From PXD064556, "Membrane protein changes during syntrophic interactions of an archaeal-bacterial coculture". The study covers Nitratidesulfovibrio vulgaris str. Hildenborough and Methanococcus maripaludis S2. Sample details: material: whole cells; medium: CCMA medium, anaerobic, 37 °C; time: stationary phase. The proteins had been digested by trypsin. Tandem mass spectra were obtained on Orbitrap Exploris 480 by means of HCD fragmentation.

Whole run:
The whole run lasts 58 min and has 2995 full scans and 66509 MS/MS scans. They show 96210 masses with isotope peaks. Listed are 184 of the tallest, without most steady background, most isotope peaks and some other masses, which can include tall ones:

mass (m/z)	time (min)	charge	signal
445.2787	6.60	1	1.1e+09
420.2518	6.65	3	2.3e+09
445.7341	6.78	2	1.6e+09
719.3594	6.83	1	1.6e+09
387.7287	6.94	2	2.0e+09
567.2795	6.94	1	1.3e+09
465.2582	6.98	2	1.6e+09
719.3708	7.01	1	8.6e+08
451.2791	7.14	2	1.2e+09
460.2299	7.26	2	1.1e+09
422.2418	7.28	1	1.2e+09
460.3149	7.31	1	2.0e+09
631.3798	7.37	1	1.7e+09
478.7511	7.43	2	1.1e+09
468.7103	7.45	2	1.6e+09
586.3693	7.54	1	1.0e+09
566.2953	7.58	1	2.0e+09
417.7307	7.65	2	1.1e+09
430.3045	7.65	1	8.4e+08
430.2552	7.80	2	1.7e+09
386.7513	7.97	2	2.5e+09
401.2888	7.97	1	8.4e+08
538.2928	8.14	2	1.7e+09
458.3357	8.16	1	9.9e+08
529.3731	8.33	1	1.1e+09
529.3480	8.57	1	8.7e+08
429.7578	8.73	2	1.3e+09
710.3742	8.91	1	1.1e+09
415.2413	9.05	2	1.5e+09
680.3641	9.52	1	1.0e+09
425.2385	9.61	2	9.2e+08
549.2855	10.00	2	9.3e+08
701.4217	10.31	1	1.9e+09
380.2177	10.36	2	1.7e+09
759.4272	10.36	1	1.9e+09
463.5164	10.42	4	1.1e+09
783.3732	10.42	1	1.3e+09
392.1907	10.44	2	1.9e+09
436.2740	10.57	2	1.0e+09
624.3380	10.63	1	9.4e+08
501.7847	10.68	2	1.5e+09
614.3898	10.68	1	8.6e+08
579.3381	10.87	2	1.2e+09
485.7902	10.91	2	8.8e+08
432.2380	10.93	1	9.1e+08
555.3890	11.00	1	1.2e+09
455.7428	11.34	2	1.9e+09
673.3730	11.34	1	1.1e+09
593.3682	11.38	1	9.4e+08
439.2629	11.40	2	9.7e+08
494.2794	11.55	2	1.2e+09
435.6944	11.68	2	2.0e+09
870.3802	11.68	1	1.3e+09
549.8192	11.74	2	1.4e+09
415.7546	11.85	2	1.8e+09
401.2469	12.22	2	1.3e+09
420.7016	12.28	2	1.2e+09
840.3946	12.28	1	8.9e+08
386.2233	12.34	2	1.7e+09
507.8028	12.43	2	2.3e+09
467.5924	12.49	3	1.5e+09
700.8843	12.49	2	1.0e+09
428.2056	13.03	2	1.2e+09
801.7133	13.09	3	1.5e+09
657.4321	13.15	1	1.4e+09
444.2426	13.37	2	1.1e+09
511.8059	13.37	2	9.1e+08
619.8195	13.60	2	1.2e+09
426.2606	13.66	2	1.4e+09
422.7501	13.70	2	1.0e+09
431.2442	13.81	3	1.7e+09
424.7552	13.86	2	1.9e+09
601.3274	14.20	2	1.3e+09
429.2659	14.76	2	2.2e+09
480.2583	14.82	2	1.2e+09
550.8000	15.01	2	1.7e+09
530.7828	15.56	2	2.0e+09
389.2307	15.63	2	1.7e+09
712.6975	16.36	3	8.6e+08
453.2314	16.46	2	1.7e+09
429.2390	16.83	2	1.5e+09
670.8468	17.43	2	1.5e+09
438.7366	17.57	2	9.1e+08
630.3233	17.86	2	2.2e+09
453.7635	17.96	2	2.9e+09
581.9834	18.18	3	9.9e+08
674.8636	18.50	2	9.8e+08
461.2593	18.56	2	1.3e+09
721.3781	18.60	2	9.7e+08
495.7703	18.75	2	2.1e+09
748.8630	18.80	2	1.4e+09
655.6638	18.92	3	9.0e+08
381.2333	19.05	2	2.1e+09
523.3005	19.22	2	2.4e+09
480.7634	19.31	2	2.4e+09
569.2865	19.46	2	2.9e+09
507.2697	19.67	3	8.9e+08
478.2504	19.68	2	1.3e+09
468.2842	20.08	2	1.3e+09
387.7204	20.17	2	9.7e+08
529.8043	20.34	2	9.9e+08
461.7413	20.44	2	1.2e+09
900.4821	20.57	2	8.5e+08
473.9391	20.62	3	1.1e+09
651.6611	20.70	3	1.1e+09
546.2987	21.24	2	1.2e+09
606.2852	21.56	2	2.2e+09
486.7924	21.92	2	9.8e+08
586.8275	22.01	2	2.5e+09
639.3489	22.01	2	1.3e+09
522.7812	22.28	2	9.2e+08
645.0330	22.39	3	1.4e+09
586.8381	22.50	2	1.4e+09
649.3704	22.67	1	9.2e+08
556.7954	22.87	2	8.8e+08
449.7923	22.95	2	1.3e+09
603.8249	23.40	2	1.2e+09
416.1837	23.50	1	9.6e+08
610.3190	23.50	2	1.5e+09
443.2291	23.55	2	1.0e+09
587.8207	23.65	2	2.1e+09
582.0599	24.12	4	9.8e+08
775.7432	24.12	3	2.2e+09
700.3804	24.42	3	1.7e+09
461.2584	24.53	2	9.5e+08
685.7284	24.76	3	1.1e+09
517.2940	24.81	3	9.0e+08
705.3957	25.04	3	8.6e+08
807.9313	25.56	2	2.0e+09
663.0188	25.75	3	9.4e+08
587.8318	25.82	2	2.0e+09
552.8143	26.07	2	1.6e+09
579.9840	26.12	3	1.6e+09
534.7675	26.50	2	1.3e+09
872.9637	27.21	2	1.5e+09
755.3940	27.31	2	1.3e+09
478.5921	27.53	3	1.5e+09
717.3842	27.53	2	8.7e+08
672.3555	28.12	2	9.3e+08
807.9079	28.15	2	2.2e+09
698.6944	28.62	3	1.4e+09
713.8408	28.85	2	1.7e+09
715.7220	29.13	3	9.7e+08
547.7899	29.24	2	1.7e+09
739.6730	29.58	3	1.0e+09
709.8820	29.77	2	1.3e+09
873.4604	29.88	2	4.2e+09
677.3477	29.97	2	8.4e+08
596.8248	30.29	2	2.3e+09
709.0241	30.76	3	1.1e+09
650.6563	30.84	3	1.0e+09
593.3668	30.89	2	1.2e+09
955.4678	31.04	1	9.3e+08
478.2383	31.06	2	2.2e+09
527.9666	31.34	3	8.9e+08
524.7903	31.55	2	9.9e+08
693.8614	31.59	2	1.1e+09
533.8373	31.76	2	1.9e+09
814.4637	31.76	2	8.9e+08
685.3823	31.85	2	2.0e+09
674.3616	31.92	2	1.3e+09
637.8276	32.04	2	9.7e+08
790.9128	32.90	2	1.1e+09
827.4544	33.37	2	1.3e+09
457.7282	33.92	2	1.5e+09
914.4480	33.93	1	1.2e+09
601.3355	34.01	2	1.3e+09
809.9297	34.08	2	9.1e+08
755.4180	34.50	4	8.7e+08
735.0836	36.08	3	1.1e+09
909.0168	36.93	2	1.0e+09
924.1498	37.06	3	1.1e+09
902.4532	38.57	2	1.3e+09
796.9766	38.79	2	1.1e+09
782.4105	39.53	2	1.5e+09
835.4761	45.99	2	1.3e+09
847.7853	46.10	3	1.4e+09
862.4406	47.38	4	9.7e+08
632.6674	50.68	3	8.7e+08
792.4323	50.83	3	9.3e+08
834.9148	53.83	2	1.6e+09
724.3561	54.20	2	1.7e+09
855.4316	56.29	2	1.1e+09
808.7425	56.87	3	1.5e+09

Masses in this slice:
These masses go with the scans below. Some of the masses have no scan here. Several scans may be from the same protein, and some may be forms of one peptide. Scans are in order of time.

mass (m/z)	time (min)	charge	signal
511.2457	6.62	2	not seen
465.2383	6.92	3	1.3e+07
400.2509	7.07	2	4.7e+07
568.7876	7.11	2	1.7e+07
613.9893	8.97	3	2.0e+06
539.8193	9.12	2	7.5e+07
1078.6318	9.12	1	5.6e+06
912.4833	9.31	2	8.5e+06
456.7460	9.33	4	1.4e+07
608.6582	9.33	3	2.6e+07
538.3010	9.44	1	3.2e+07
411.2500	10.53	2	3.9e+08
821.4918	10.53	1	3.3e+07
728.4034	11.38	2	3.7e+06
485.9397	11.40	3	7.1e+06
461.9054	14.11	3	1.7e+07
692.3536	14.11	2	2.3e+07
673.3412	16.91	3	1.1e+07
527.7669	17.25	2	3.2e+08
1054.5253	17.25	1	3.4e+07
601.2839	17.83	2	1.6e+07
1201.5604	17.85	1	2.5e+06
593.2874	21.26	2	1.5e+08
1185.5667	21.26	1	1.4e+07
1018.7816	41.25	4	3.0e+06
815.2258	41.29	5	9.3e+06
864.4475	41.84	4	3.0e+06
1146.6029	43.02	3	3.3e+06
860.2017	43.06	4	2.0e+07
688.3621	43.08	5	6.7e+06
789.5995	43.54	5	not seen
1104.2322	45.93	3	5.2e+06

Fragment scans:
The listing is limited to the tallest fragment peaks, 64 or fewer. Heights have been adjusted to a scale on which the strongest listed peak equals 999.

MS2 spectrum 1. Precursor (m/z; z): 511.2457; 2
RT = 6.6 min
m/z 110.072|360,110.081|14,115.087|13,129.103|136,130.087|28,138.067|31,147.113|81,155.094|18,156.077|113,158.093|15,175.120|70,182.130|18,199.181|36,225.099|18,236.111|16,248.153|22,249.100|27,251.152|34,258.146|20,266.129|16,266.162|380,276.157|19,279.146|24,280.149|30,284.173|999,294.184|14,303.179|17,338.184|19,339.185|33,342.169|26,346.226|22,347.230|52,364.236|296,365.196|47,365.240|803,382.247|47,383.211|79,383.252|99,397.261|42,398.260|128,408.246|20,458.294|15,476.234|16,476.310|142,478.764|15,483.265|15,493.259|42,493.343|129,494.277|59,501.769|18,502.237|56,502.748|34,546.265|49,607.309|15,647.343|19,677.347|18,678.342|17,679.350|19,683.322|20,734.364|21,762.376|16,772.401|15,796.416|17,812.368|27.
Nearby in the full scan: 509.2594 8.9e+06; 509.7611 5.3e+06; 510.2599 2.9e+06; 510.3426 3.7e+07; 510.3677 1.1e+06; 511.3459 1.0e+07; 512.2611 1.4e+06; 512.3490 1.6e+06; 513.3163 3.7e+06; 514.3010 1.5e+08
Peptide matches:
#1 EGTSDGAKEK	90%
Source protein: Desulfoferrodoxin (dfx, P20418, Nitratidesulfovibrio vulgaris)
Assignments: [(129.103, "y1-H2O"), (147.113, "y1"), (502.237, "p-H2O^2"), (130.087, "y1-NH3"), (734.364, "y7"), (258.146, "y2-H2O"), (276.157, "y2"), (647.343, "y6")]

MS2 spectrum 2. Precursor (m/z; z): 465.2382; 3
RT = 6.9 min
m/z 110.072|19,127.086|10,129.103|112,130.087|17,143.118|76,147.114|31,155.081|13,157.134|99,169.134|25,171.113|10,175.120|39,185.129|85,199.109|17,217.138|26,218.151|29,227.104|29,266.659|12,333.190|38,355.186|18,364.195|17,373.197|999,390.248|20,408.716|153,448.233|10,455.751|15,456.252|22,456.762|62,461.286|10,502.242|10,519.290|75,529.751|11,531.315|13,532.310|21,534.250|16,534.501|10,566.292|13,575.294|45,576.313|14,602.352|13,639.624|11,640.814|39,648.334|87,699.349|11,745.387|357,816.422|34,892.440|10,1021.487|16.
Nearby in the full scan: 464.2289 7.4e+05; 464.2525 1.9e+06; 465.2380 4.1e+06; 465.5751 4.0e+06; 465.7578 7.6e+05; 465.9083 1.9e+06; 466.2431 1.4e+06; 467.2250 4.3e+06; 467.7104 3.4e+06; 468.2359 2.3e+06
Peptide matches:
#1 LMKEGTSDGAKEK	90%
Source protein: Desulfoferrodoxin (dfx, P20418, Nitratidesulfovibrio vulgaris)
Assignments: [(129.103, "y1-H2O"), (575.294, "y11^2"), (640.814, "y12^2"), (147.114, "y1"), (217.138, "a2"), (532.310, "y5"), (130.087, "y1-NH3"), (1021.487, "y10"), (566.292, "y11-H2O^2"), (266.659, "y5^2"), (892.440, "y9"), (502.242, "y10-H2O^2")]
Another precursor seems to contribute: IAPEESKR, charge 2, m/z 465.26; its peaks: y1 175.120, b2 185.129, y3 390.248, y4 519.290, y5 648.334, y6 745.387, y7 816.422

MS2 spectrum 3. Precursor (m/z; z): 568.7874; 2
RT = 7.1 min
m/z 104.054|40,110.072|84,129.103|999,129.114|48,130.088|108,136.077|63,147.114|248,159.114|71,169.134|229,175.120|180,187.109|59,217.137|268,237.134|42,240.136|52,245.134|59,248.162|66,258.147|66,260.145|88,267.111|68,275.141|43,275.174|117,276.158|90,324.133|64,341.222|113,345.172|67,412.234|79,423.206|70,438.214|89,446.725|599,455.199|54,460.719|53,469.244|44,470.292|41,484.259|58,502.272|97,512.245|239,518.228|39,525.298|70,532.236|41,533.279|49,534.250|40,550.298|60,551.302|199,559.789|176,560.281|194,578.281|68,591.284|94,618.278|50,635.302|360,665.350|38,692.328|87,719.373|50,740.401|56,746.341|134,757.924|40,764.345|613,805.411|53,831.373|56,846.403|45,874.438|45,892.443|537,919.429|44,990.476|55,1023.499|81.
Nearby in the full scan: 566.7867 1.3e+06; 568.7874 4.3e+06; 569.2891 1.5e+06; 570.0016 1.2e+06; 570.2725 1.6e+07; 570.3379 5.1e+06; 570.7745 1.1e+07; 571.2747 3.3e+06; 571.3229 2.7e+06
Compared with scan 2, the neutral mass is about 257.13 Da lighter. The peaks in common include scan 2's y1. Moved by the same mass, divided by the ion's charge: that scan's y5 to 275.174 (y3 here), y9 to 635.302 (y7 here), y10 to 764.345 (y8 here), y11^2 to 446.725 (y9^2 here), y12^2 to 512.245 (y10^2 here).
Peptide matches:
#1 LMKEGTSDGAK	99%
Source protein: Desulfoferrodoxin (dfx, P20418, Nitratidesulfovibrio vulgaris)
Assignments: [(129.103, "y1-H2O"), (764.345, "y8"), (446.725, "y9^2"), (892.443, "y9"), (635.302, "y7"), (217.137, "a2"), (147.114, "y1"), (512.245, "y10^2"), (746.341, "y8-H2O"), (275.174, "y3"), (130.088, "y1-NH3"), (502.272, "b4"), (438.214, "y9-NH3^2"), (260.145, "MK internal"), (578.281, "y6"), (258.147, "y3-NH3"), (245.134, "b2"), (484.259, "b4-H2O"), (618.278, "y7-NH3"), (874.438, "y9-H2O"), (919.429, "b9"), (104.054, "imm. M")]

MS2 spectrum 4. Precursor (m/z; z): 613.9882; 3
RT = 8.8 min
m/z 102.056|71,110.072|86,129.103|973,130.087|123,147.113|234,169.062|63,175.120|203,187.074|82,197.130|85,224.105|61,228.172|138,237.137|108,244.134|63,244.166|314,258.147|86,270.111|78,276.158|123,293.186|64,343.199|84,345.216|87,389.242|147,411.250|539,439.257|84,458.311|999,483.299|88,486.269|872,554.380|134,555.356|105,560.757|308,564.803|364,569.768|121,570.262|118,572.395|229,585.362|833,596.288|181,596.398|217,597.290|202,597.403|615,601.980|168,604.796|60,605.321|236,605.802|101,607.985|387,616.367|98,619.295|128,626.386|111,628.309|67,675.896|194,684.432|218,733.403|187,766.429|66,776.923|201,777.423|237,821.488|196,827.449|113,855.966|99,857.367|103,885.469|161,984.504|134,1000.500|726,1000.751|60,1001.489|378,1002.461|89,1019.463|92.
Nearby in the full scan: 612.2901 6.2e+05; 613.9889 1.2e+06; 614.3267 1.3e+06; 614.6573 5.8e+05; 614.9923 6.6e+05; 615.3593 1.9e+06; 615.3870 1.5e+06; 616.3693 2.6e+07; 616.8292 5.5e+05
Peptide matches: unknown

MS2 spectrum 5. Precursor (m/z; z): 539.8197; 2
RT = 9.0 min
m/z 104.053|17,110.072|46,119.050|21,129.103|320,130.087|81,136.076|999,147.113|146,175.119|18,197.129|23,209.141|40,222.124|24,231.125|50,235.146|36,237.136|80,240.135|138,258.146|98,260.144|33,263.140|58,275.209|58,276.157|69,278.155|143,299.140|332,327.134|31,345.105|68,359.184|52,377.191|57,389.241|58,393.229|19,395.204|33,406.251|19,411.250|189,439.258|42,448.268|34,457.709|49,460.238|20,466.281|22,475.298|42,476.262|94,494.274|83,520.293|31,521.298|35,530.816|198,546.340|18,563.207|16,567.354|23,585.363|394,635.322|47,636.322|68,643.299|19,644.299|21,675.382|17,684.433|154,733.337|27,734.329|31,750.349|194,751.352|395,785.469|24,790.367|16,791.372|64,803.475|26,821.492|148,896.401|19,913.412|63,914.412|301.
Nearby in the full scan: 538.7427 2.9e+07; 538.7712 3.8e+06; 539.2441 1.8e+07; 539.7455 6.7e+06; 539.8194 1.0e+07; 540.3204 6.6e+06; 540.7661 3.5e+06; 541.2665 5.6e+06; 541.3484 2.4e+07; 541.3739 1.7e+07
Peptide matches:
#1 EKHVPVIEK	99%
Source protein: Desulfoferrodoxin (dfx, P20418, Nitratidesulfovibrio vulgaris)
Assignments: [(585.363, "y5"), (129.103, "y1-H2O"), (530.816, "p-H2O^2"), (411.250, "y7^2"), (684.433, "y6"), (821.492, "y7"), (147.113, "y1"), (240.135, "b2-H2O"), (258.146, "b2"), (476.262, "b4-H2O"), (494.274, "b4"), (130.087, "y1-NH3"), (276.157, "y2"), (389.241, "y3"), (377.191, "b3-H2O"), (110.072, "imm. H"), (439.258, "PVIE internal"), (475.298, "y8^2"), (395.204, "b3"), (803.475, "b7"), (785.469, "b7-H2O"), (567.354, "y5-H2O"), (466.281, "a4")]
Another precursor seems to contribute: YYDDNMKK, charge 2, m/z 538.74; its peaks: y2 275.209, b2 327.134, y3 406.251, y4 520.293, y5 635.322, y6 750.349, y7 913.412

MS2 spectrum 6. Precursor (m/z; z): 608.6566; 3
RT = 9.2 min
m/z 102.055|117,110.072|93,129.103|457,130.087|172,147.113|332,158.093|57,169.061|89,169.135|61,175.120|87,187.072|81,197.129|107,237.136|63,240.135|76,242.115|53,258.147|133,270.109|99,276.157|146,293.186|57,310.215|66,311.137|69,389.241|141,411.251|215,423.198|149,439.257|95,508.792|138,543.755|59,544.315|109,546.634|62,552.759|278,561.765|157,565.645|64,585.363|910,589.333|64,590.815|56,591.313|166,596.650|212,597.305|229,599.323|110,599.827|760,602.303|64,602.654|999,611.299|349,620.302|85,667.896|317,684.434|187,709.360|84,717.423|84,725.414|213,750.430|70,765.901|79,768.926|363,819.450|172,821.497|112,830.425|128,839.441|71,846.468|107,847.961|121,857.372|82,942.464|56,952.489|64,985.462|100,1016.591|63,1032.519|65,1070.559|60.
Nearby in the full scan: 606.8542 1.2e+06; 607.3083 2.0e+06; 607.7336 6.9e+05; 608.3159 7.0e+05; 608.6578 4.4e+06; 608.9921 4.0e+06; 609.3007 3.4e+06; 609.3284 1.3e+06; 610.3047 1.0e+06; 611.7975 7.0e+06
Compared with scan 5, this peptide measures about 745.32 Da heavier. Recurring here: that scan's y1, y2, y3, y5, y6, y7 and y7^2. Shifted by that mass, divided by the ion's charge: scan 5's y8^2 to 847.961 (y16^2 here).
Peptide matches:
#1 EGTSDGAKEKHVPVIEK	99%
Source protein: Desulfoferrodoxin (dfx, P20418, Nitratidesulfovibrio vulgaris)
Assignments: [(602.654, "p-H2O^3"), (585.363, "y5"), (129.103, "y1-H2O"), (768.926, "y14^2"), (611.299, "b12-H2O^2"), (147.113, "y1"), (667.896, "y12^2"), (411.251, "y7^2"), (725.414, "y13^2"), (684.434, "y6"), (819.450, "y15^2"), (130.087, "y1-NH3"), (561.765, "b11-H2O^2"), (276.157, "y2"), (389.241, "y3"), (258.147, "y2-H2O"), (830.425, "b16-H2O^2"), (847.961, "y16^2"), (102.055, "a1"), (821.497, "y7"), (197.129, "VP internal"), (985.462, "b10-H2O"), (270.109, "b3-H2O"), (439.257, "PVIE internal"), (110.072, "imm. H"), (169.061, "b2-H2O"), (620.302, "b12^2"), (709.360, "b14-H2O^2"), (857.372, "b9-H2O"), (187.072, "b2"), (765.901, "b15-H2O^2"), (310.215, "PVI internal"), (565.645, "y16^3"), (237.136, "HV internal"), (546.634, "y15^3"), (169.135, "VP-CO internal"), (293.186, "y5^2")]

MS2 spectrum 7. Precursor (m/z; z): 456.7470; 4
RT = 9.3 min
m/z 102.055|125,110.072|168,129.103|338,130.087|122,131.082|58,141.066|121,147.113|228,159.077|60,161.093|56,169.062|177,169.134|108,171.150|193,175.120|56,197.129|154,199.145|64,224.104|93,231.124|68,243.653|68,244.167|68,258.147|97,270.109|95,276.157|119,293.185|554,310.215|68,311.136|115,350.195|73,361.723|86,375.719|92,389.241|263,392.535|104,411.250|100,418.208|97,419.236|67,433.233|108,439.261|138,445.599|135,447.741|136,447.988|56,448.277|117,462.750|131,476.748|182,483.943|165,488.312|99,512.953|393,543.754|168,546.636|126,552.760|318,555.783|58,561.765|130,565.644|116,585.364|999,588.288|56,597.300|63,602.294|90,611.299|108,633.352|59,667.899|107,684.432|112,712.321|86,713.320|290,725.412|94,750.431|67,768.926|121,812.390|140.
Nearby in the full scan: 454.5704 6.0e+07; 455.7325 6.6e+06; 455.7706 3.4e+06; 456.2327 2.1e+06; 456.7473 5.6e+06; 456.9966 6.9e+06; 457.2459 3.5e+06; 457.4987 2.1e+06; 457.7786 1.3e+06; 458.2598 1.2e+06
The same neutral mass as scan 6, at another charge and at about the same time. The peaks in common include scan 6's y5^2, y6, y7^2, y12^2, y13^2, y14^2, y15^3 and y16^3.
Peptide matches:
#1 EGTSDGAKEKHVPVIEK	99%
Source protein: Desulfoferrodoxin (dfx, P20418, Nitratidesulfovibrio vulgaris)
Assignments: [(585.364, "y5"), (293.185, "y5^2"), (512.953, "y14^3"), (129.103, "y1-H2O"), (389.241, "y3"), (147.113, "y1"), (169.062, "b2-H2O"), (110.072, "imm. H"), (483.943, "y13^3"), (197.129, "VP internal"), (445.599, "y12^3"), (561.765, "b11-H2O^2"), (546.636, "y15^3"), (102.055, "a1"), (130.087, "y1-NH3"), (768.926, "y14^2"), (276.157, "y2"), (565.644, "y16^3"), (684.432, "y6"), (169.134, "VP-CO internal"), (611.299, "b12-H2O^2"), (667.899, "y12^2"), (411.250, "y7^2"), (488.312, "y4"), (258.147, "y2-H2O"), (270.109, "b3-H2O"), (725.412, "y13^2"), (310.215, "PVI internal"), (159.077, "a2")]

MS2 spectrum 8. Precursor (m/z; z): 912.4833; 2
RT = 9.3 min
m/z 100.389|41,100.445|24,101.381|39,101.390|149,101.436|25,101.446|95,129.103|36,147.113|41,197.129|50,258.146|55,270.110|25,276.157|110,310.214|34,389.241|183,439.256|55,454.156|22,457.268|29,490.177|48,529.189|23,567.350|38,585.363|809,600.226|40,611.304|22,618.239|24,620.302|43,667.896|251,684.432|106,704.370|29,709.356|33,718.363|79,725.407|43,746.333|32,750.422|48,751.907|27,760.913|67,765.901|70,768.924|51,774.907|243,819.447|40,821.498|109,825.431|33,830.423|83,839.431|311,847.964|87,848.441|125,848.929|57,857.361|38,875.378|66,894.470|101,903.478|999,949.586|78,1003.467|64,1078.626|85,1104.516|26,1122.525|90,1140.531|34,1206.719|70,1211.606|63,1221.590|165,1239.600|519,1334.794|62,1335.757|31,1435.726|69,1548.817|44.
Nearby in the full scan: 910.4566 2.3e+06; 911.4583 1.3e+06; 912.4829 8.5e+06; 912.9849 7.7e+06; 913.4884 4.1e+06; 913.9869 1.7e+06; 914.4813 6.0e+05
The same neutral mass as scan 6, at another charge and at about the same time. The peaks in common include scan 6's y5, y6, y7, y12^2, y13^2, y14^2, y15^2 and y16^2.
Peptide matches:
#1 EGTSDGAKEKHVPVIEK	99%
Source protein: Desulfoferrodoxin (dfx, P20418, Nitratidesulfovibrio vulgaris)
Assignments: [(903.478, "p-H2O^2"), (585.363, "y5"), (1239.600, "b12"), (839.431, "b16^2"), (667.896, "y12^2"), (774.907, "b15^2"), (389.241, "y3"), (1221.590, "b12-H2O"), (276.157, "y2"), (821.498, "y7"), (684.432, "y6"), (1122.525, "b11-H2O"), (847.964, "y16^2"), (1078.626, "y9"), (830.423, "b16-H2O^2"), (718.363, "b14^2"), (949.586, "y8"), (765.901, "b15-H2O^2"), (1206.719, "y10"), (1435.726, "b14"), (875.378, "b9"), (1003.467, "b10"), (1211.606, "a12"), (1334.794, "y12"), (439.256, "PVIE internal"), (258.146, "y2-H2O"), (768.924, "y14^2"), (197.129, "VP internal"), (490.177, "b5"), (1548.817, "b15"), (725.407, "y13^2"), (620.302, "b12^2"), (147.113, "y1"), (600.226, "b7-H2O"), (819.447, "y15^2"), (567.350, "y5-H2O"), (857.361, "b9-H2O"), (129.103, "y1-H2O"), (1140.531, "b11"), (310.214, "PVI internal"), (709.356, "b14-H2O^2"), (746.333, "b8"), (270.110, "b3-H2O"), (618.239, "b7"), (529.189, "b6-H2O"), (611.304, "b12-H2O^2")]

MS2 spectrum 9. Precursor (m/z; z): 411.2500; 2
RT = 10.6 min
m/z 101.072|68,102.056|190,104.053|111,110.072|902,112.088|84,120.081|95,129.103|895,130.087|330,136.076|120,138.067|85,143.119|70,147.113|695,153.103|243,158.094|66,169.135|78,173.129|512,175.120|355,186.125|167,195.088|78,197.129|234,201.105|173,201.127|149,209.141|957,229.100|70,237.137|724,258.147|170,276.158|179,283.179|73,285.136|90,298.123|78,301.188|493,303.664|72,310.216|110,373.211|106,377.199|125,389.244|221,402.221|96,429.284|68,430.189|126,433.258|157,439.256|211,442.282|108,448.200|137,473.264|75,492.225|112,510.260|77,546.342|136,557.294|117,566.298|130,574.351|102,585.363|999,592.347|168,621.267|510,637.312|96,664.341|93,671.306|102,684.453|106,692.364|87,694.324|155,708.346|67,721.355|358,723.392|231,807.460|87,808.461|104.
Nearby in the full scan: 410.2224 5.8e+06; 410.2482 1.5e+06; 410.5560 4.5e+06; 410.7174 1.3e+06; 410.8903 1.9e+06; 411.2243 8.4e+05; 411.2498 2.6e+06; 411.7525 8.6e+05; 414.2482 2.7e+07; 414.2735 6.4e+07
Relative to scan 5, this peptide measures about 257.14 Da lighter. Shared peaks include that scan's y1, y2, y3 and y5. Shifted by that mass: that scan's b4 to 237.137 (b2 here), b7 to 546.342 (b5 here).
Peptide matches:
#1 HVPVIEK	98%
Source protein: Desulfoferrodoxin (dfx, P20418, Nitratidesulfovibrio vulgaris)
Assignments: [(585.363, "y5"), (209.141, "a2"), (110.072, "imm. H"), (129.103, "y1-H2O"), (237.137, "b2"), (147.113, "y1"), (130.087, "y1-NH3"), (389.244, "y3"), (439.256, "PVIE internal"), (102.056, "imm. E"), (276.158, "y2"), (258.147, "y2-H2O"), (433.258, "b4"), (546.342, "b5"), (310.216, "PVI internal")]

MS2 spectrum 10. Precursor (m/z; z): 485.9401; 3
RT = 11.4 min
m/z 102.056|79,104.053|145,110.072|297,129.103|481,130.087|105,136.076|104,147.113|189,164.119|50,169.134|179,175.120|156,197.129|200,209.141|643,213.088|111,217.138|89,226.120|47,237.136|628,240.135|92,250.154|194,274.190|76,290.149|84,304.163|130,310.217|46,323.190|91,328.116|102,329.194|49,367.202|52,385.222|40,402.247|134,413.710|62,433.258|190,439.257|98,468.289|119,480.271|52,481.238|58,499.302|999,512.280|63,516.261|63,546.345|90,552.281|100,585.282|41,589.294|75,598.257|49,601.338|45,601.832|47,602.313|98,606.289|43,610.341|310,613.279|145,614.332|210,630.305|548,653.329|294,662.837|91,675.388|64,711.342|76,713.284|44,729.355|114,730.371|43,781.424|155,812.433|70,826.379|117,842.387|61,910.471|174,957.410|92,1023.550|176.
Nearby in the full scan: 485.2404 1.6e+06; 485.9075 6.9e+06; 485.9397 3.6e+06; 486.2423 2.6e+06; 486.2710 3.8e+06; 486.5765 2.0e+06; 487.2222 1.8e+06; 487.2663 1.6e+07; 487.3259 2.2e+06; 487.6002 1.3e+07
Compared with scan 9, this peptide measures about 634.31 Da heavier. Recurring here: that scan's b2, b4, b5 and y1. Moved by the same mass: that scan's y2 to 910.471 (y8 here), y3 to 1023.550 (y9 here).
Peptide matches:
#1 HVPVIEKTANGYK	99%
Source protein: Desulfoferrodoxin (dfx, P20418, Nitratidesulfovibrio vulgaris)
Assignments: [(209.141, "a2"), (237.136, "b2"), (129.103, "y1-H2O"), (610.341, "y11^2"), (110.072, "imm. H"), (653.329, "y6"), (197.129, "VP internal"), (433.258, "b4"), (147.113, "y1"), (169.134, "VP-CO internal"), (1023.550, "y9"), (910.471, "y8"), (781.424, "y7"), (402.247, "b7^2"), (130.087, "y1-NH3"), (136.076, "imm. Y"), (552.281, "y5"), (439.257, "PVIE internal"), (546.345, "b5"), (102.056, "imm. E"), (675.388, "b6"), (512.280, "y9^2"), (481.238, "y4"), (367.202, "y3"), (329.194, "b6-H2O^2"), (601.832, "y11-NH3^2"), (310.217, "PVI internal"), (601.338, "y11-H2O^2")]
Another precursor seems to contribute: MLRDNPDDPQVR, charge 3, m/z 485.91; its peaks: y1 175.120, y2 274.190, y4 499.302, b4 516.261, y5 614.332, b5 630.305, y6 729.355, b7 842.387, b8 957.410

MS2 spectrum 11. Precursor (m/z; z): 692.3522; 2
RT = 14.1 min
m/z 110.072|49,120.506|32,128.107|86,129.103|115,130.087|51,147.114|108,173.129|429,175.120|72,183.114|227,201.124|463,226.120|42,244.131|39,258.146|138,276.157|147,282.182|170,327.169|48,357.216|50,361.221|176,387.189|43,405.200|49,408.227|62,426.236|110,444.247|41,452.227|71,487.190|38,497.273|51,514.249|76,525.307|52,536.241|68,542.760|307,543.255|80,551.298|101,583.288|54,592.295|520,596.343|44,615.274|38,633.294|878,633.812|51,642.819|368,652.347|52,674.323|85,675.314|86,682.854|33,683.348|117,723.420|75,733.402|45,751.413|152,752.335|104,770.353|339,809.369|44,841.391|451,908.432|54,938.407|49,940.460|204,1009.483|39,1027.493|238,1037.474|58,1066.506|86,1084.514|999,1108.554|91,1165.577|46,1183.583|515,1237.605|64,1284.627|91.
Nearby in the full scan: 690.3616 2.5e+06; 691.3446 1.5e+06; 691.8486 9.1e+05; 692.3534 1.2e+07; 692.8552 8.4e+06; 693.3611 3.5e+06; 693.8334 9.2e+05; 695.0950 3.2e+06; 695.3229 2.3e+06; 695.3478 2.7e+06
Peptide matches:
#1 VTVGSVAHPMEEK	99%
Source protein: Desulfoferrodoxin (dfx, P20418, Nitratidesulfovibrio vulgaris)
Assignments: [(1084.514, "y10"), (633.294, "y5"), (592.295, "y11^2"), (1183.583, "y11"), (201.124, "b2"), (841.391, "y7"), (173.129, "a2"), (642.819, "y12^2"), (770.353, "y6"), (542.760, "y10^2"), (1027.493, "y9"), (183.114, "b2-H2O"), (940.460, "y8"), (282.182, "b3-H2O"), (751.413, "b8"), (276.157, "y2"), (258.146, "y2-H2O"), (683.348, "p-H2O^2"), (129.103, "y1-H2O"), (426.236, "b5-H2O"), (147.114, "y1"), (1108.554, "b11"), (1284.627, "y12"), (1066.506, "y10-H2O"), (514.249, "y9^2"), (723.420, "a8"), (536.241, "y4"), (1237.605, "b12"), (583.288, "y11-H2O^2"), (525.307, "b6-H2O"), (633.812, "y12-H2O^2"), (130.087, "y1-NH3"), (357.216, "b4"), (405.200, "y3"), (110.072, "imm. H"), (1165.577, "y11-H2O"), (733.402, "b8-H2O"), (596.343, "b7-H2O"), (387.189, "y3-H2O"), (226.120, "VGS-H2O internal"), (444.247, "b5"), (244.131, "VGS internal"), (1009.483, "y9-H2O"), (487.190, "PMEE internal")]

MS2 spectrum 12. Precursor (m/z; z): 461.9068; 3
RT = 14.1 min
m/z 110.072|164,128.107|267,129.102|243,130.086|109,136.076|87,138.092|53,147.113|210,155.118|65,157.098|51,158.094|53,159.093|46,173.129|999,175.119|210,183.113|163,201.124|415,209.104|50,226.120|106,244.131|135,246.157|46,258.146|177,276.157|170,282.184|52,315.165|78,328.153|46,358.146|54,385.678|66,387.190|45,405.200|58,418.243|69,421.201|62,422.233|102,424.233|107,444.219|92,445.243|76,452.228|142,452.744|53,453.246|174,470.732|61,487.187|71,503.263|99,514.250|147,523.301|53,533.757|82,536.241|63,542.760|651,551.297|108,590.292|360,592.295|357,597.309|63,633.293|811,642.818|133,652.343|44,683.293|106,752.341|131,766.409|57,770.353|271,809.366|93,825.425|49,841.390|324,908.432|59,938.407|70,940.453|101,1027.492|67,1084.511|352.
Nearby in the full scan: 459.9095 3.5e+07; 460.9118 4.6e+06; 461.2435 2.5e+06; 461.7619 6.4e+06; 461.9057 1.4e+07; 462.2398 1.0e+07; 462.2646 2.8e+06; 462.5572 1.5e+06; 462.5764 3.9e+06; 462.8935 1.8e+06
Same neutral mass as scan 11, at another charge and at about the same time. Shared peaks include that scan's y7, y8, y9, y9^2, y10, y10^2, y11^2 and y12^2.
Peptide matches:
#1 VTVGSVAHPMEEK	99%
Source protein: Desulfoferrodoxin (dfx, P20418, Nitratidesulfovibrio vulgaris)
Assignments: [(173.129, "a2"), (633.293, "y5"), (542.760, "y10^2"), (201.124, "b2"), (592.295, "y11^2"), (1084.511, "y10"), (841.390, "y7"), (770.353, "y6"), (129.102, "y1-H2O"), (147.113, "y1"), (258.146, "y2-H2O"), (276.157, "y2"), (110.072, "imm. H"), (183.113, "b2-H2O"), (514.250, "y9^2"), (244.131, "VGS internal"), (642.818, "y12^2"), (752.341, "y6-H2O"), (130.086, "y1-NH3"), (226.120, "VGS-H2O internal"), (940.453, "y8"), (533.757, "y10-H2O^2"), (315.165, "GSVA internal"), (487.187, "PMEE internal"), (1027.492, "y9"), (385.678, "y6^2"), (536.241, "y4"), (421.201, "y7^2"), (470.732, "y8^2"), (405.200, "y3"), (358.146, "PME internal"), (282.184, "b3-H2O"), (157.098, "VG internal"), (209.104, "AH internal"), (387.190, "y3-H2O")]

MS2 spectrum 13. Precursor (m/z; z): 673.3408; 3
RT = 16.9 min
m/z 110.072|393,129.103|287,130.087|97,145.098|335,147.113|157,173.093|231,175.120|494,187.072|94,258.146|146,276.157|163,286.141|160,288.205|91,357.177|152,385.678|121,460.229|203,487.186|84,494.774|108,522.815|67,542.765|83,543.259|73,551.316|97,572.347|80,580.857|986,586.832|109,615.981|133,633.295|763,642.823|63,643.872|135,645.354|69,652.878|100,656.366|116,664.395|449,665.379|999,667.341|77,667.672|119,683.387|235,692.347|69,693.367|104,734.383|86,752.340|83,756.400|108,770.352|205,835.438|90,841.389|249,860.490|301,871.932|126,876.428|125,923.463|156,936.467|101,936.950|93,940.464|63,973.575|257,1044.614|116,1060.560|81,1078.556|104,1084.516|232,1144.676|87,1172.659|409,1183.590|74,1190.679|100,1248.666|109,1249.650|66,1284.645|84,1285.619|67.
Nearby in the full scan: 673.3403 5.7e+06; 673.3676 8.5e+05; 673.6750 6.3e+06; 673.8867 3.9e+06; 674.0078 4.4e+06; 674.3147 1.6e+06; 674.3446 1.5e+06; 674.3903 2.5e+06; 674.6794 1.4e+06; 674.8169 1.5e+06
Relative to scan 12, this peptide measures about 634.30 Da heavier. Recurring here: scan 12's y5, y6, y6^2, y7, y8, y10, y10^2 and y12^2. Moved by the same mass: that scan's b2 to 835.438 (b8 here).
Peptide matches:
#1 TANGYKVTVGSVAHPMEEK	99%
Source protein: Desulfoferrodoxin (dfx, P20418, Nitratidesulfovibrio vulgaris)
Assignments: [(633.295, "y5"), (110.072, "imm. H"), (145.098, "a2"), (129.103, "y1-H2O"), (841.389, "y7"), (1084.516, "y10"), (173.093, "b2"), (770.352, "y6"), (276.157, "y2"), (147.113, "y1"), (923.463, "y17^2"), (258.146, "y2-H2O"), (615.981, "y17^3"), (871.932, "b17^2"), (385.678, "y6^2"), (667.672, "p-NH3^3"), (1248.666, "b13"), (756.400, "y14^2"), (693.367, "b14^2"), (1078.556, "b11"), (936.467, "b18^2"), (130.087, "y1-NH3"), (835.438, "b8"), (734.383, "b7"), (487.186, "PMEE internal"), (1284.645, "y12"), (752.340, "y6-H2O"), (542.765, "y10^2"), (1060.560, "b11-H2O"), (667.341, "p-H2O^3"), (1183.590, "y11"), (692.347, "y13^2"), (940.464, "y8"), (642.823, "y12^2")]

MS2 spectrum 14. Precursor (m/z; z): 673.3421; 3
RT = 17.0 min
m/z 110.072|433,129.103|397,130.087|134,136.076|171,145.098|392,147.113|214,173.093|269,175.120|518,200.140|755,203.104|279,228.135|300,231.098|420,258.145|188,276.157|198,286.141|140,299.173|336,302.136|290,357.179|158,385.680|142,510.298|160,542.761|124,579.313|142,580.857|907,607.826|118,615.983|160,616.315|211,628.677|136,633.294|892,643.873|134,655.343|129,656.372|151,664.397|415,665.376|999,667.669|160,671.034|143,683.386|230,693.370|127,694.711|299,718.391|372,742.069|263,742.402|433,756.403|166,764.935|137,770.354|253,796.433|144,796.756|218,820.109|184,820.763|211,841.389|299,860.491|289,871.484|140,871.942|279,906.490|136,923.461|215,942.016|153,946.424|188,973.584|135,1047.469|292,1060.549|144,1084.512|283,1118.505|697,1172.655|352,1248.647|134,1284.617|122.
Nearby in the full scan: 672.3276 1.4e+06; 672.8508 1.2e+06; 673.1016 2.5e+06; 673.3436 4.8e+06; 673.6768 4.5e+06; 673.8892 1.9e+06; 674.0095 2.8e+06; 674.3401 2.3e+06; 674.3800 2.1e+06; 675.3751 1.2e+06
The same precursor as scan 13 and at about the same time. Shared peaks include that scan's y6, y6^2, y7, y10, y10^2, y14^2, y17^2 and y17^3.
Peptide matches:
#1 TANGYKVTVGSVAHPMEEK	99%
Source protein: Desulfoferrodoxin (dfx, P20418, Nitratidesulfovibrio vulgaris)
Assignments: [(633.294, "y5"), (110.072, "imm. H"), (129.103, "y1-H2O"), (145.098, "a2"), (841.389, "y7"), (1084.512, "y10"), (203.104, "y3^2"), (871.942, "b17^2"), (173.093, "b2"), (770.354, "y6"), (923.461, "y17^2"), (147.113, "y1"), (616.315, "y17^3 13C"), (276.157, "y2"), (258.145, "y2-H2O"), (136.076, "imm. Y"), (756.403, "y14^2"), (667.669, "p-NH3^3"), (615.983, "y17^3"), (1060.549, "b11-H2O"), (385.680, "y6^2"), (130.087, "y1-NH3"), (693.370, "b14^2"), (542.761, "y10^2")]

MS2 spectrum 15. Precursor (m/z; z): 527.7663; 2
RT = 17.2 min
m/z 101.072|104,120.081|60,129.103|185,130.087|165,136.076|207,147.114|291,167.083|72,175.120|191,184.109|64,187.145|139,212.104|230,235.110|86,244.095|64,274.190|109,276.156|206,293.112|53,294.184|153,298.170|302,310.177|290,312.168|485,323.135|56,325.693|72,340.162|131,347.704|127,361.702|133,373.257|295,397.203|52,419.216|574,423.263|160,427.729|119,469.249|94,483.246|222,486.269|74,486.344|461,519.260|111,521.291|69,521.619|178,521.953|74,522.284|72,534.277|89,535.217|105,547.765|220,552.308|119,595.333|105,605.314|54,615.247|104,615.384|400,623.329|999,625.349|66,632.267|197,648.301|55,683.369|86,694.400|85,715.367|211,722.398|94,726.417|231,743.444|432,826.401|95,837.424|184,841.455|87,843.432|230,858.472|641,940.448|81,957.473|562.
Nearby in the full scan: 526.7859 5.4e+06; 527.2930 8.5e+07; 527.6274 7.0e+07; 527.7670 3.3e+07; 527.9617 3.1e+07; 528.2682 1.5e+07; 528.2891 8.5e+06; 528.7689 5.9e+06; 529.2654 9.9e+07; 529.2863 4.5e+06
Peptide matches:
#1 PNQYEIYK	99%
Source protein: Desulfoferrodoxin (dfx, P20418, Nitratidesulfovibrio vulgaris)
Assignments: [(957.473, "y7"), (312.168, "a3"), (147.114, "y1"), (310.177, "y2"), (843.432, "y6"), (212.104, "b2"), (715.367, "y5"), (136.076, "imm. Y"), (632.267, "b5"), (129.103, "y1-H2O"), (130.087, "y1-NH3"), (423.263, "y3"), (340.162, "b3"), (552.308, "y4"), (535.217, "NQYE internal"), (101.072, "imm. Q"), (615.247, "b5-NH3"), (826.401, "y6-NH3"), (940.448, "y7-NH3"), (184.109, "a2"), (323.135, "b3-NH3")]
Another precursor seems to contribute: TLRDHVDQEIVVR, charge 3, m/z 527.29; its peaks: y1 175.120, y2 274.190, y3 373.257, b4 486.269, y4 486.344, y5 615.384, b5 623.329, b6 722.398, y6 743.444, b7 837.424, y7 858.472

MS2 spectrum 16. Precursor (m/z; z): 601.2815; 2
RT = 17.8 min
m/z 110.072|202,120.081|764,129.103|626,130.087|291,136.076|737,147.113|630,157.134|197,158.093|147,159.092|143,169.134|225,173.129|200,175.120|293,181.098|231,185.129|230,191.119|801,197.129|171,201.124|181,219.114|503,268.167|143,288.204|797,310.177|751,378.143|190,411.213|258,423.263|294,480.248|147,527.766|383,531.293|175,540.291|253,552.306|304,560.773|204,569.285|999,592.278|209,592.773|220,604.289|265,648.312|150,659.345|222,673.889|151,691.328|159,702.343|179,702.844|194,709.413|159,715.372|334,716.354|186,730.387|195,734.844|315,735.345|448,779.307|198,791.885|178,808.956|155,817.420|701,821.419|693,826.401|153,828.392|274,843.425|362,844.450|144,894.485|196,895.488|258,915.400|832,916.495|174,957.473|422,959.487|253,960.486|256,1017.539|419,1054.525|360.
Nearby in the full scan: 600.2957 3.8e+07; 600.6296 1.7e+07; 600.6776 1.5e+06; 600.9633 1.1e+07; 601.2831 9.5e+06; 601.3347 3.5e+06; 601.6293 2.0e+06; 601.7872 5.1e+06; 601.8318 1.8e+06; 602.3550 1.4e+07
Compared with scan 15, the neutral mass is about 147.03 Da heavier. The peaks in common include that scan's y1, y2, y3, y4, y5, y6 and y7. Shifted by that mass: that scan's b5 to 779.307 (b6 here).
Peptide matches:
#1 M[+15.9949]PNQYEIYK	90%
Source protein: Desulfoferrodoxin (dfx, P20418, Nitratidesulfovibrio vulgaris)
Assignments: [(569.285, "p-CH4SO^2"), (310.177, "y2"), (136.076, "imm. Y"), (147.113, "y1"), (129.103, "y1-H2O"), (957.473, "y7"), (527.766, "y8^2"), (843.425, "y6"), (1054.525, "y8"), (715.372, "y5"), (552.306, "y4"), (423.263, "y3"), (130.087, "y1-NH3"), (828.392, "b7-CH4SO"), (181.098, "b2-CH4SO"), (592.773, "p-NH3^2"), (592.278, "p-H2O^2"), (779.307, "b6"), (826.401, "y6-NH3")]

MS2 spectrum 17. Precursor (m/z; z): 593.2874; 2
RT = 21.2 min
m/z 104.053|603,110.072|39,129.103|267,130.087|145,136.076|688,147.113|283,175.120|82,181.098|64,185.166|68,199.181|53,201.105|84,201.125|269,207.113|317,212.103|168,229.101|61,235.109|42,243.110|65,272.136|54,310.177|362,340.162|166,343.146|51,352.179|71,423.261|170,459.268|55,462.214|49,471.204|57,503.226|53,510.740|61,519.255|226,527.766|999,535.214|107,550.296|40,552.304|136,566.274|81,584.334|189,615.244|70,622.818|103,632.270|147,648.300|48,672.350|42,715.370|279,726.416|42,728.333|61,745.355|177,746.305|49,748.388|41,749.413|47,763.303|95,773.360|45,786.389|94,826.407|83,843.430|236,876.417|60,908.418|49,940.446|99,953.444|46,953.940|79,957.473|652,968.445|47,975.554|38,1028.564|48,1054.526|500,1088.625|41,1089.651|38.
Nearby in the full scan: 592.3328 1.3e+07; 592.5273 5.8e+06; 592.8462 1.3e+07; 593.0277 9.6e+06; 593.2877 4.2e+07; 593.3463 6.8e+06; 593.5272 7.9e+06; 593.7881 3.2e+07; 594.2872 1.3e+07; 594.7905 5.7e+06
Relative to scan 16, this peptide measures about 15.99 Da lighter. Recurring here: that scan's y2, y3, y4, y5, y6, y7, y8 and y8^2. Moved by the same mass: scan 16's b6 to 763.303.
Peptide matches:
#1 MPNQYEIYK	99%
Source protein: Desulfoferrodoxin (dfx, P20418, Nitratidesulfovibrio vulgaris)
Assignments: [(527.766, "y8^2"), (136.076, "imm. Y"), (957.473, "y7"), (104.053, "imm. M"), (1054.526, "y8"), (310.177, "y2"), (147.113, "y1"), (715.370, "y5"), (129.103, "y1-H2O"), (843.430, "y6"), (519.255, "y8-NH3^2"), (745.355, "PNQYEI internal"), (423.261, "y3"), (212.103, "PN internal"), (340.162, "PNQ internal"), (632.270, "PNQYE internal"), (130.087, "y1-NH3"), (552.304, "y4"), (535.214, "NQYE internal"), (940.446, "y7-NH3"), (763.303, "b6"), (201.105, "a2"), (826.407, "y6-NH3"), (243.110, "NQ internal"), (229.101, "b2"), (471.204, "b4"), (503.226, "PNQY internal"), (343.146, "b3")]

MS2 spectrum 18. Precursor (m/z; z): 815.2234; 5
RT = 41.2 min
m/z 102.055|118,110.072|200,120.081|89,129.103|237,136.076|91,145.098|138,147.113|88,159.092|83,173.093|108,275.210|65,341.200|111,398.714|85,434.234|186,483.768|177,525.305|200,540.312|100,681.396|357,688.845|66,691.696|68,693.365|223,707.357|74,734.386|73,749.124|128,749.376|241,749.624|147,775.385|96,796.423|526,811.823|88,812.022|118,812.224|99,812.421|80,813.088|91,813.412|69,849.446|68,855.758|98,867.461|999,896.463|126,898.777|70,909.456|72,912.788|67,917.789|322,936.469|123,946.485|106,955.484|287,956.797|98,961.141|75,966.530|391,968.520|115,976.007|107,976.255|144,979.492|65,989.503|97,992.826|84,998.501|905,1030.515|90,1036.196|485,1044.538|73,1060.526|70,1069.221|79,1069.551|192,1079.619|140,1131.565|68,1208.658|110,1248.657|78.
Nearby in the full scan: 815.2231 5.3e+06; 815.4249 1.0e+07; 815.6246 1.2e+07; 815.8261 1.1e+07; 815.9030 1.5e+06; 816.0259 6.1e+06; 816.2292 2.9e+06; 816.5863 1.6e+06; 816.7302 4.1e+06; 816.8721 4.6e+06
Relative to scan 14, the neutral mass is about 2054.08 Da heavier. Recurring here: that scan's b2, b14^2 and y1.
Peptide matches:
#1 TANGYKVTVGSVAHPMEEKHWIEWIELVADGVSYKK	99%
Source protein: Desulfoferrodoxin (dfx, P20418, Nitratidesulfovibrio vulgaris)
Assignments: [(867.461, "y8"), (998.501, "b26^3"), (796.423, "y7"), (1036.196, "b27^3"), (966.530, "y9"), (681.396, "y6"), (917.789, "b24^3"), (955.484, "b25^3"), (129.103, "y1-H2O"), (693.365, "b14^2"), (525.305, "y4"), (110.072, "imm. H"), (1069.551, "b28^3 13C"), (434.234, "y8^2"), (483.768, "y9^2"), (1079.619, "y10"), (145.098, "a2"), (896.463, "y22^3"), (102.055, "imm. E"), (812.022, "p-NH3^5 13C"), (968.520, "y16^2"), (341.200, "y6^2"), (1208.658, "y11"), (173.093, "b2"), (540.312, "y10^2"), (812.224, "p-NH3^5 13C2"), (855.758, "b23^3"), (136.076, "imm. Y"), (811.823, "p-NH3^5"), (147.113, "y1"), (398.714, "y7^2"), (159.092, "imm. W"), (812.421, "p-NH3^5 13C3"), (1069.221, "b28^3"), (1248.657, "b13"), (734.386, "b7"), (849.446, "y8-H2O"), (691.696, "y17^3"), (275.210, "y2")]

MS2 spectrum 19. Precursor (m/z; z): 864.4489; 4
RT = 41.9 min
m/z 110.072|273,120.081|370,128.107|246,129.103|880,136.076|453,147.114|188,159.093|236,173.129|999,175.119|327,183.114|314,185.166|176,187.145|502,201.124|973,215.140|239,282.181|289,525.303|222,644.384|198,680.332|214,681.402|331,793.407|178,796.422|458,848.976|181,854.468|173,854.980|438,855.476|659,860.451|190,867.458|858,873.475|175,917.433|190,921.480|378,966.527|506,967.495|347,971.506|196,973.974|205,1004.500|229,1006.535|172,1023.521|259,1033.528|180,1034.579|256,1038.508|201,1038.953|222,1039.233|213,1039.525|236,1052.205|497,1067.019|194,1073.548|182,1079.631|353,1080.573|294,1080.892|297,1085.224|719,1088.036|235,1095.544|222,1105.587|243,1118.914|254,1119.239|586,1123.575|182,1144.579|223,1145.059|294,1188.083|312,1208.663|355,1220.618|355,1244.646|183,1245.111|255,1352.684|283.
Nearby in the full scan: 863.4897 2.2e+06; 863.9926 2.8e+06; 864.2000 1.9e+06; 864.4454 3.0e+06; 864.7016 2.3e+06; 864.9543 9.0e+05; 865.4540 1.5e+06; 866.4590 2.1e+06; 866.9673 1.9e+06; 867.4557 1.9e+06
Peptide matches:
#1 VTVGSVAHPM[+15.9949]EEKHWIEWIELVADGVSYKK at M+1	30%
#2 VTVGSVAHPMEEKHW[+15.9949]IEWIELVADGVSYKK at M+1	20%
#3 VTVGSVAH[+15.9949]PMEEKHWIEWIELVADGVSYKK at M+1	15%
#4 VTVGSVAHPMEEKH[+15.9949]WIEWIELVADGVSYKK at M+1	15%
The doubt is over which residue is modified.
Source protein: Desulfoferrodoxin (dfx, P20418, Nitratidesulfovibrio vulgaris), if the peptide is right
Assignments, assuming the first: [(173.129, "a2"), (201.124, "b2"), (129.103, "y1-H2O"), (867.458, "y8"), (1085.224, "y28^3"), (1119.239, "y29^3 13C"), (966.527, "y9"), (1052.205, "y27^3"), (796.422, "y7"), (136.076, "imm. Y"), (1208.663, "y11"), (681.402, "y6"), (183.114, "b2-H2O"), (1188.083, "b20^2"), (282.181, "b3-H2O"), (110.072, "imm. H"), (1118.914, "y29^3"), (159.093, "imm. W"), (525.303, "y4"), (973.974, "b17^2"), (1067.019, "b18^2"), (147.114, "y1"), (1123.575, "b19^2")]

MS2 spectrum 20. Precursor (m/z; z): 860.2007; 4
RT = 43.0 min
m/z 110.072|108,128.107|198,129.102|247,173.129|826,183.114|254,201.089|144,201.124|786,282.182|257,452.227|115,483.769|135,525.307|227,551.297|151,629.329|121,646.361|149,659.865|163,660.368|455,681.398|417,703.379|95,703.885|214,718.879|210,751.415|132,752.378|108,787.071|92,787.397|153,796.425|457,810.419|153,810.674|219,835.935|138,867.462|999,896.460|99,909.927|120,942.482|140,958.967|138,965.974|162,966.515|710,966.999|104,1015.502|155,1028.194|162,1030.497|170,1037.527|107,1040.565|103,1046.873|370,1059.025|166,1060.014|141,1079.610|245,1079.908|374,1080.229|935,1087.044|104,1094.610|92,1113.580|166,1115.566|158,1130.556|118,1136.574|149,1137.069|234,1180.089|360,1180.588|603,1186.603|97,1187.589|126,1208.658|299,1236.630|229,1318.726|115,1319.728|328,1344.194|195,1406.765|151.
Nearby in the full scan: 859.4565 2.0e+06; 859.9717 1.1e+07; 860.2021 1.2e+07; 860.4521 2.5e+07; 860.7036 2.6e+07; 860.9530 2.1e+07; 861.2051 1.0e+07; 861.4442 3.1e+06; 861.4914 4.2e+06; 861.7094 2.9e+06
Against scan 18, the neutral mass is about 634.31 Da lighter. Recurring here: scan 18's y4, y6, y7, y8, y9^2, y10, y11 and y22^3.
Peptide matches:
#1 VTVGSVAHPMEEKHWIEWIELVADGVSYKK	90%
Source protein: Desulfoferrodoxin (dfx, P20418, Nitratidesulfovibrio vulgaris)
Assignments: [(867.462, "y8"), (173.129, "a2"), (201.124, "b2"), (1180.588, "b20^2 13C"), (796.425, "y7"), (681.398, "y6"), (1046.873, "y27^3"), (1180.089, "b20^2"), (1208.658, "y11"), (282.182, "b3-H2O"), (183.114, "b2-H2O"), (129.102, "y1-H2O"), (1079.610, "y10"), (1236.630, "b21^2"), (525.307, "y4"), (1344.194, "y22^2"), (1059.025, "b18^2"), (1113.580, "y29^3"), (1115.566, "b19^2"), (810.419, "y14-NH3^2"), (483.769, "y9^2"), (751.415, "b8"), (110.072, "imm. H"), (896.460, "y22^3")]

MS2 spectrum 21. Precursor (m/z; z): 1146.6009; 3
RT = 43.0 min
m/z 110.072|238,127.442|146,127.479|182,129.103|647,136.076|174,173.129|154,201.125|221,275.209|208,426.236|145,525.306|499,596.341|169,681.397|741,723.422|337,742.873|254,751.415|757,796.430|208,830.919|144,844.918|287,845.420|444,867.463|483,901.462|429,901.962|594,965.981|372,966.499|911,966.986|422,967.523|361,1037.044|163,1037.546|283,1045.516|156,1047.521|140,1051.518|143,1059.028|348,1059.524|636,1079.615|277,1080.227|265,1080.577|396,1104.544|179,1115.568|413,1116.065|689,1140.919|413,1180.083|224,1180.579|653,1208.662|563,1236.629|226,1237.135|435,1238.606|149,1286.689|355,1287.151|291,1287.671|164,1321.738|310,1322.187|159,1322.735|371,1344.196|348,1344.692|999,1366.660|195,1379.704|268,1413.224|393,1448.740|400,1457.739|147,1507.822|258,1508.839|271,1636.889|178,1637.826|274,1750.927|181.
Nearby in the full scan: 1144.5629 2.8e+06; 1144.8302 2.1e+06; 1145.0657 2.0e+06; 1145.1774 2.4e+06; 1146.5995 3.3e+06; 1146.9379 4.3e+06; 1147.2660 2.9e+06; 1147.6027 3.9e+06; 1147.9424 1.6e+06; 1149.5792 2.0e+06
The same neutral mass as scan 20, at another charge and at about the same time. Recurring here: scan 20's b21^2, y4, y6, y7, y8, y10, y11 and y22^2.
Peptide matches:
#1 VTVGSVAHPMEEKHWIEWIELVADGVSYKK	99%
Source protein: Desulfoferrodoxin (dfx, P20418, Nitratidesulfovibrio vulgaris)
Assignments: [(1344.692, "y22^2 13C"), (751.415, "b8"), (681.397, "y6"), (1116.065, "b19^2 13C"), (129.103, "y1-H2O"), (1059.524, "b18^2 13C"), (901.962, "b16^2 13C"), (1208.662, "y11"), (525.306, "y4"), (867.463, "y8"), (845.420, "b15^2 13C"), (1237.135, "b21^2 13C"), (901.462, "b16^2"), (1115.568, "b19^2"), (1140.919, "p-NH3^3"), (1448.740, "b26-NH3^2"), (965.981, "b17^2"), (1322.735, "y12 13C"), (1344.196, "y22^2"), (1059.028, "b18^2"), (723.422, "a8"), (1321.738, "y12"), (1287.151, "y21-NH3^2"), (844.918, "b15^2"), (1037.546, "y17^2 13C"), (1079.615, "y10"), (1637.826, "b29-NH3^2"), (1507.822, "y13"), (742.873, "b14-H2O^2"), (110.072, "imm. H"), (1236.629, "b21^2"), (1180.083, "b20^2"), (201.125, "b2"), (796.430, "y7"), (275.209, "y2"), (136.076, "imm. Y"), (596.341, "b7-H2O"), (1037.044, "y17^2"), (173.129, "a2"), (426.236, "b5-H2O")]

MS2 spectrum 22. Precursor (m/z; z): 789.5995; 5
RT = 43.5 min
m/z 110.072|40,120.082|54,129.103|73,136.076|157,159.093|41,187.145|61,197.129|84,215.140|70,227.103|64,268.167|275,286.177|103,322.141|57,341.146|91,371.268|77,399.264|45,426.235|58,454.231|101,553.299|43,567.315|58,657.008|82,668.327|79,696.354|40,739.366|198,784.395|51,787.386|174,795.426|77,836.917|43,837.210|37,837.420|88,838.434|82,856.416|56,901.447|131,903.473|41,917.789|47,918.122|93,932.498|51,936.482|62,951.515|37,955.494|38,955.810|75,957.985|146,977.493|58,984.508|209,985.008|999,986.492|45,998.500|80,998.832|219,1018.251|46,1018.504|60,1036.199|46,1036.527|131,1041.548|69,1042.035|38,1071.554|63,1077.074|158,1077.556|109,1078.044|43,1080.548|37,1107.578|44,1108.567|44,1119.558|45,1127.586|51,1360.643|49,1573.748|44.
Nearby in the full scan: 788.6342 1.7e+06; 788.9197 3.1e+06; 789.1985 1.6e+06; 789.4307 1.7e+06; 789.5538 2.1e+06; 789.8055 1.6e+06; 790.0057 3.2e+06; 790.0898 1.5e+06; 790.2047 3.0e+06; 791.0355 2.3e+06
Compared with scan 18, this peptide measures about 128.12 Da lighter. Shared peaks include scan 18's b24^3, b25^3, b26^3 and b27^3. Moved by the same mass: scan 18's y10 to 951.515 (y9 here), y11 to 1080.548 (y10 here).
Peptide matches:
#1 TANGYKVTVGSVAHPMEEKHWIEWIELVADGVSYK	60%
Source protein: Desulfoferrodoxin (dfx, P20418, Nitratidesulfovibrio vulgaris), if the peptide is right
Assignments: [(998.832, "b26^3 13C"), (739.366, "y7"), (136.076, "imm. Y"), (1036.527, "b27^3 13C"), (918.122, "b24^3 13C"), (838.434, "y8"), (998.500, "b26^3"), (668.327, "y6"), (129.103, "y1-H2O"), (917.789, "b24^3"), (1036.199, "b27^3"), (553.299, "y5"), (159.093, "imm. W"), (110.072, "imm. H"), (955.494, "b25^3"), (951.515, "y9"), (1080.548, "y10")]

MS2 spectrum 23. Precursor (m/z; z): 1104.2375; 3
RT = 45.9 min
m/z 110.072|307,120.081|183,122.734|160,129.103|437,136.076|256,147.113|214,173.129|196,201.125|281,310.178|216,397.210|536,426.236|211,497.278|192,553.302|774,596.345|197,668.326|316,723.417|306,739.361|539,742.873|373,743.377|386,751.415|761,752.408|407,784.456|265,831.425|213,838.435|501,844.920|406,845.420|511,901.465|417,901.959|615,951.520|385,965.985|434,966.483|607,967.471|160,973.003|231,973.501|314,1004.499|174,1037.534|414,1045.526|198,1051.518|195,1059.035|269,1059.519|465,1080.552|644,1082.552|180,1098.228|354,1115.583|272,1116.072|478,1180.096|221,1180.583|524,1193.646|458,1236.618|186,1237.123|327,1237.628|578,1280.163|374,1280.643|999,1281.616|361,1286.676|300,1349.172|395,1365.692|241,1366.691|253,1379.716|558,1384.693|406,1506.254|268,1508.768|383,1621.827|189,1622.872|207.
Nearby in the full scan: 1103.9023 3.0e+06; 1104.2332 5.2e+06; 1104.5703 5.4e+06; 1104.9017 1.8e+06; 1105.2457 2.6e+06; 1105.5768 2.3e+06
Peptide matches:
#1 VTVGSVAHPMEEKHWIEWIELVADGVSYK at M+1	99%
Source protein: Desulfoferrodoxin (dfx, P20418, Nitratidesulfovibrio vulgaris)
Assignments: [(553.302, "y5"), (751.415, "b8"), (1080.552, "y10"), (901.959, "b16^2 13C"), (966.483, "b17^2 13C"), (1237.628, "b21^2 13C2"), (1379.716, "y12"), (739.361, "y7"), (397.210, "y3"), (845.420, "b15^2 13C"), (838.435, "y8"), (1193.646, "y11"), (129.103, "y1-H2O"), (965.985, "b17^2"), (901.465, "b16^2"), (844.920, "b15^2"), (743.377, "b14-H2O^2 13C"), (951.520, "y9"), (1508.768, "y13"), (742.873, "b14-H2O^2"), (1098.228, "p-NH3^3"), (1237.123, "b21^2 13C"), (668.326, "y6"), (973.501, "y16^2 13C"), (110.072, "imm. H"), (723.417, "a8"), (201.125, "b2"), (1059.035, "b18^2"), (136.076, "imm. Y"), (1366.691, "b13 13C"), (1365.692, "b13"), (973.003, "y16^2"), (1180.096, "b20^2"), (310.178, "y2"), (147.113, "y1"), (426.236, "b5-H2O"), (596.345, "b7-H2O"), (173.129, "a2"), (1236.618, "b21^2")]

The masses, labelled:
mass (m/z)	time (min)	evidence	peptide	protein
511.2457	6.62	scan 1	EGTSDGAKEK	dfx
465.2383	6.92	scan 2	LMKEGTSDGAKEK	dfx
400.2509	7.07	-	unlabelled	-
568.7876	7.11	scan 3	LMKEGTSDGAK	dfx
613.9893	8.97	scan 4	unlabelled	-
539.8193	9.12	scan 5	EKHVPVIEK	dfx
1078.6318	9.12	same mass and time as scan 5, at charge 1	EKHVPVIEK	dfx
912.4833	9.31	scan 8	EGTSDGAKEKHVPVIEK	dfx
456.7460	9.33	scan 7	EGTSDGAKEKHVPVIEK	dfx
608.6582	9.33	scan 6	EGTSDGAKEKHVPVIEK	dfx
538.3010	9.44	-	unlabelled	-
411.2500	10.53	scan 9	HVPVIEK	dfx
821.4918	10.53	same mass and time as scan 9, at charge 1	HVPVIEK	dfx
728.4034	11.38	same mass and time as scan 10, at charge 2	HVPVIEKTANGYK	dfx
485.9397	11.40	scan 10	HVPVIEKTANGYK	dfx
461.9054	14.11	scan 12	VTVGSVAHPMEEK	dfx
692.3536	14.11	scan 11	VTVGSVAHPMEEK	dfx
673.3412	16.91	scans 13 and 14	TANGYKVTVGSVAHPMEEK	dfx
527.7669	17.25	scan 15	PNQYEIYK	dfx
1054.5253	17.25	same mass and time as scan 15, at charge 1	PNQYEIYK	dfx
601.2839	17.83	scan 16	M[+15.9949]PNQYEIYK	dfx
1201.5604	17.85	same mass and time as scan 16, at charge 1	M[+15.9949]PNQYEIYK	dfx
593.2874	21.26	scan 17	MPNQYEIYK	dfx
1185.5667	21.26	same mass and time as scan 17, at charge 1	MPNQYEIYK	dfx
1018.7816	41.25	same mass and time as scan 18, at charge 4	TANGYKVTVGSVAHPMEEKHWIEWIELVADGVSYKK	dfx
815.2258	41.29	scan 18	TANGYKVTVGSVAHPMEEKHWIEWIELVADGVSYKK	dfx
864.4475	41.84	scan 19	VTVGSVAHPM[+15.9949]EEKHWIEWIELVADGVSYKK at M+1 (only a guess)	dfx, if the peptide is right
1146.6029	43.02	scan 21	VTVGSVAHPMEEKHWIEWIELVADGVSYKK	dfx
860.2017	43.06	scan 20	VTVGSVAHPMEEKHWIEWIELVADGVSYKK	dfx
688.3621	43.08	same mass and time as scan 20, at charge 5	VTVGSVAHPMEEKHWIEWIELVADGVSYKK	dfx
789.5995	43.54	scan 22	TANGYKVTVGSVAHPMEEKHWIEWIELVADGVSYK (uncertain)	dfx, if the peptide is right
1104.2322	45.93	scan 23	VTVGSVAHPMEEKHWIEWIELVADGVSYK at M+1	dfx

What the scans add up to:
- Scans 1, 2, 3, 5, 6, 7, 8, 9, 10, 11, 12, 13, 14, 15, 16, 17, 18, 20, 21 and 23: 14 peptides of Desulfoferrodoxin (dfx, P20418, Nitratidesulfovibrio vulgaris). These scans cover residues 1-9 and 36-91 of its 126 residues. Scans 19 and 22 may belong here too.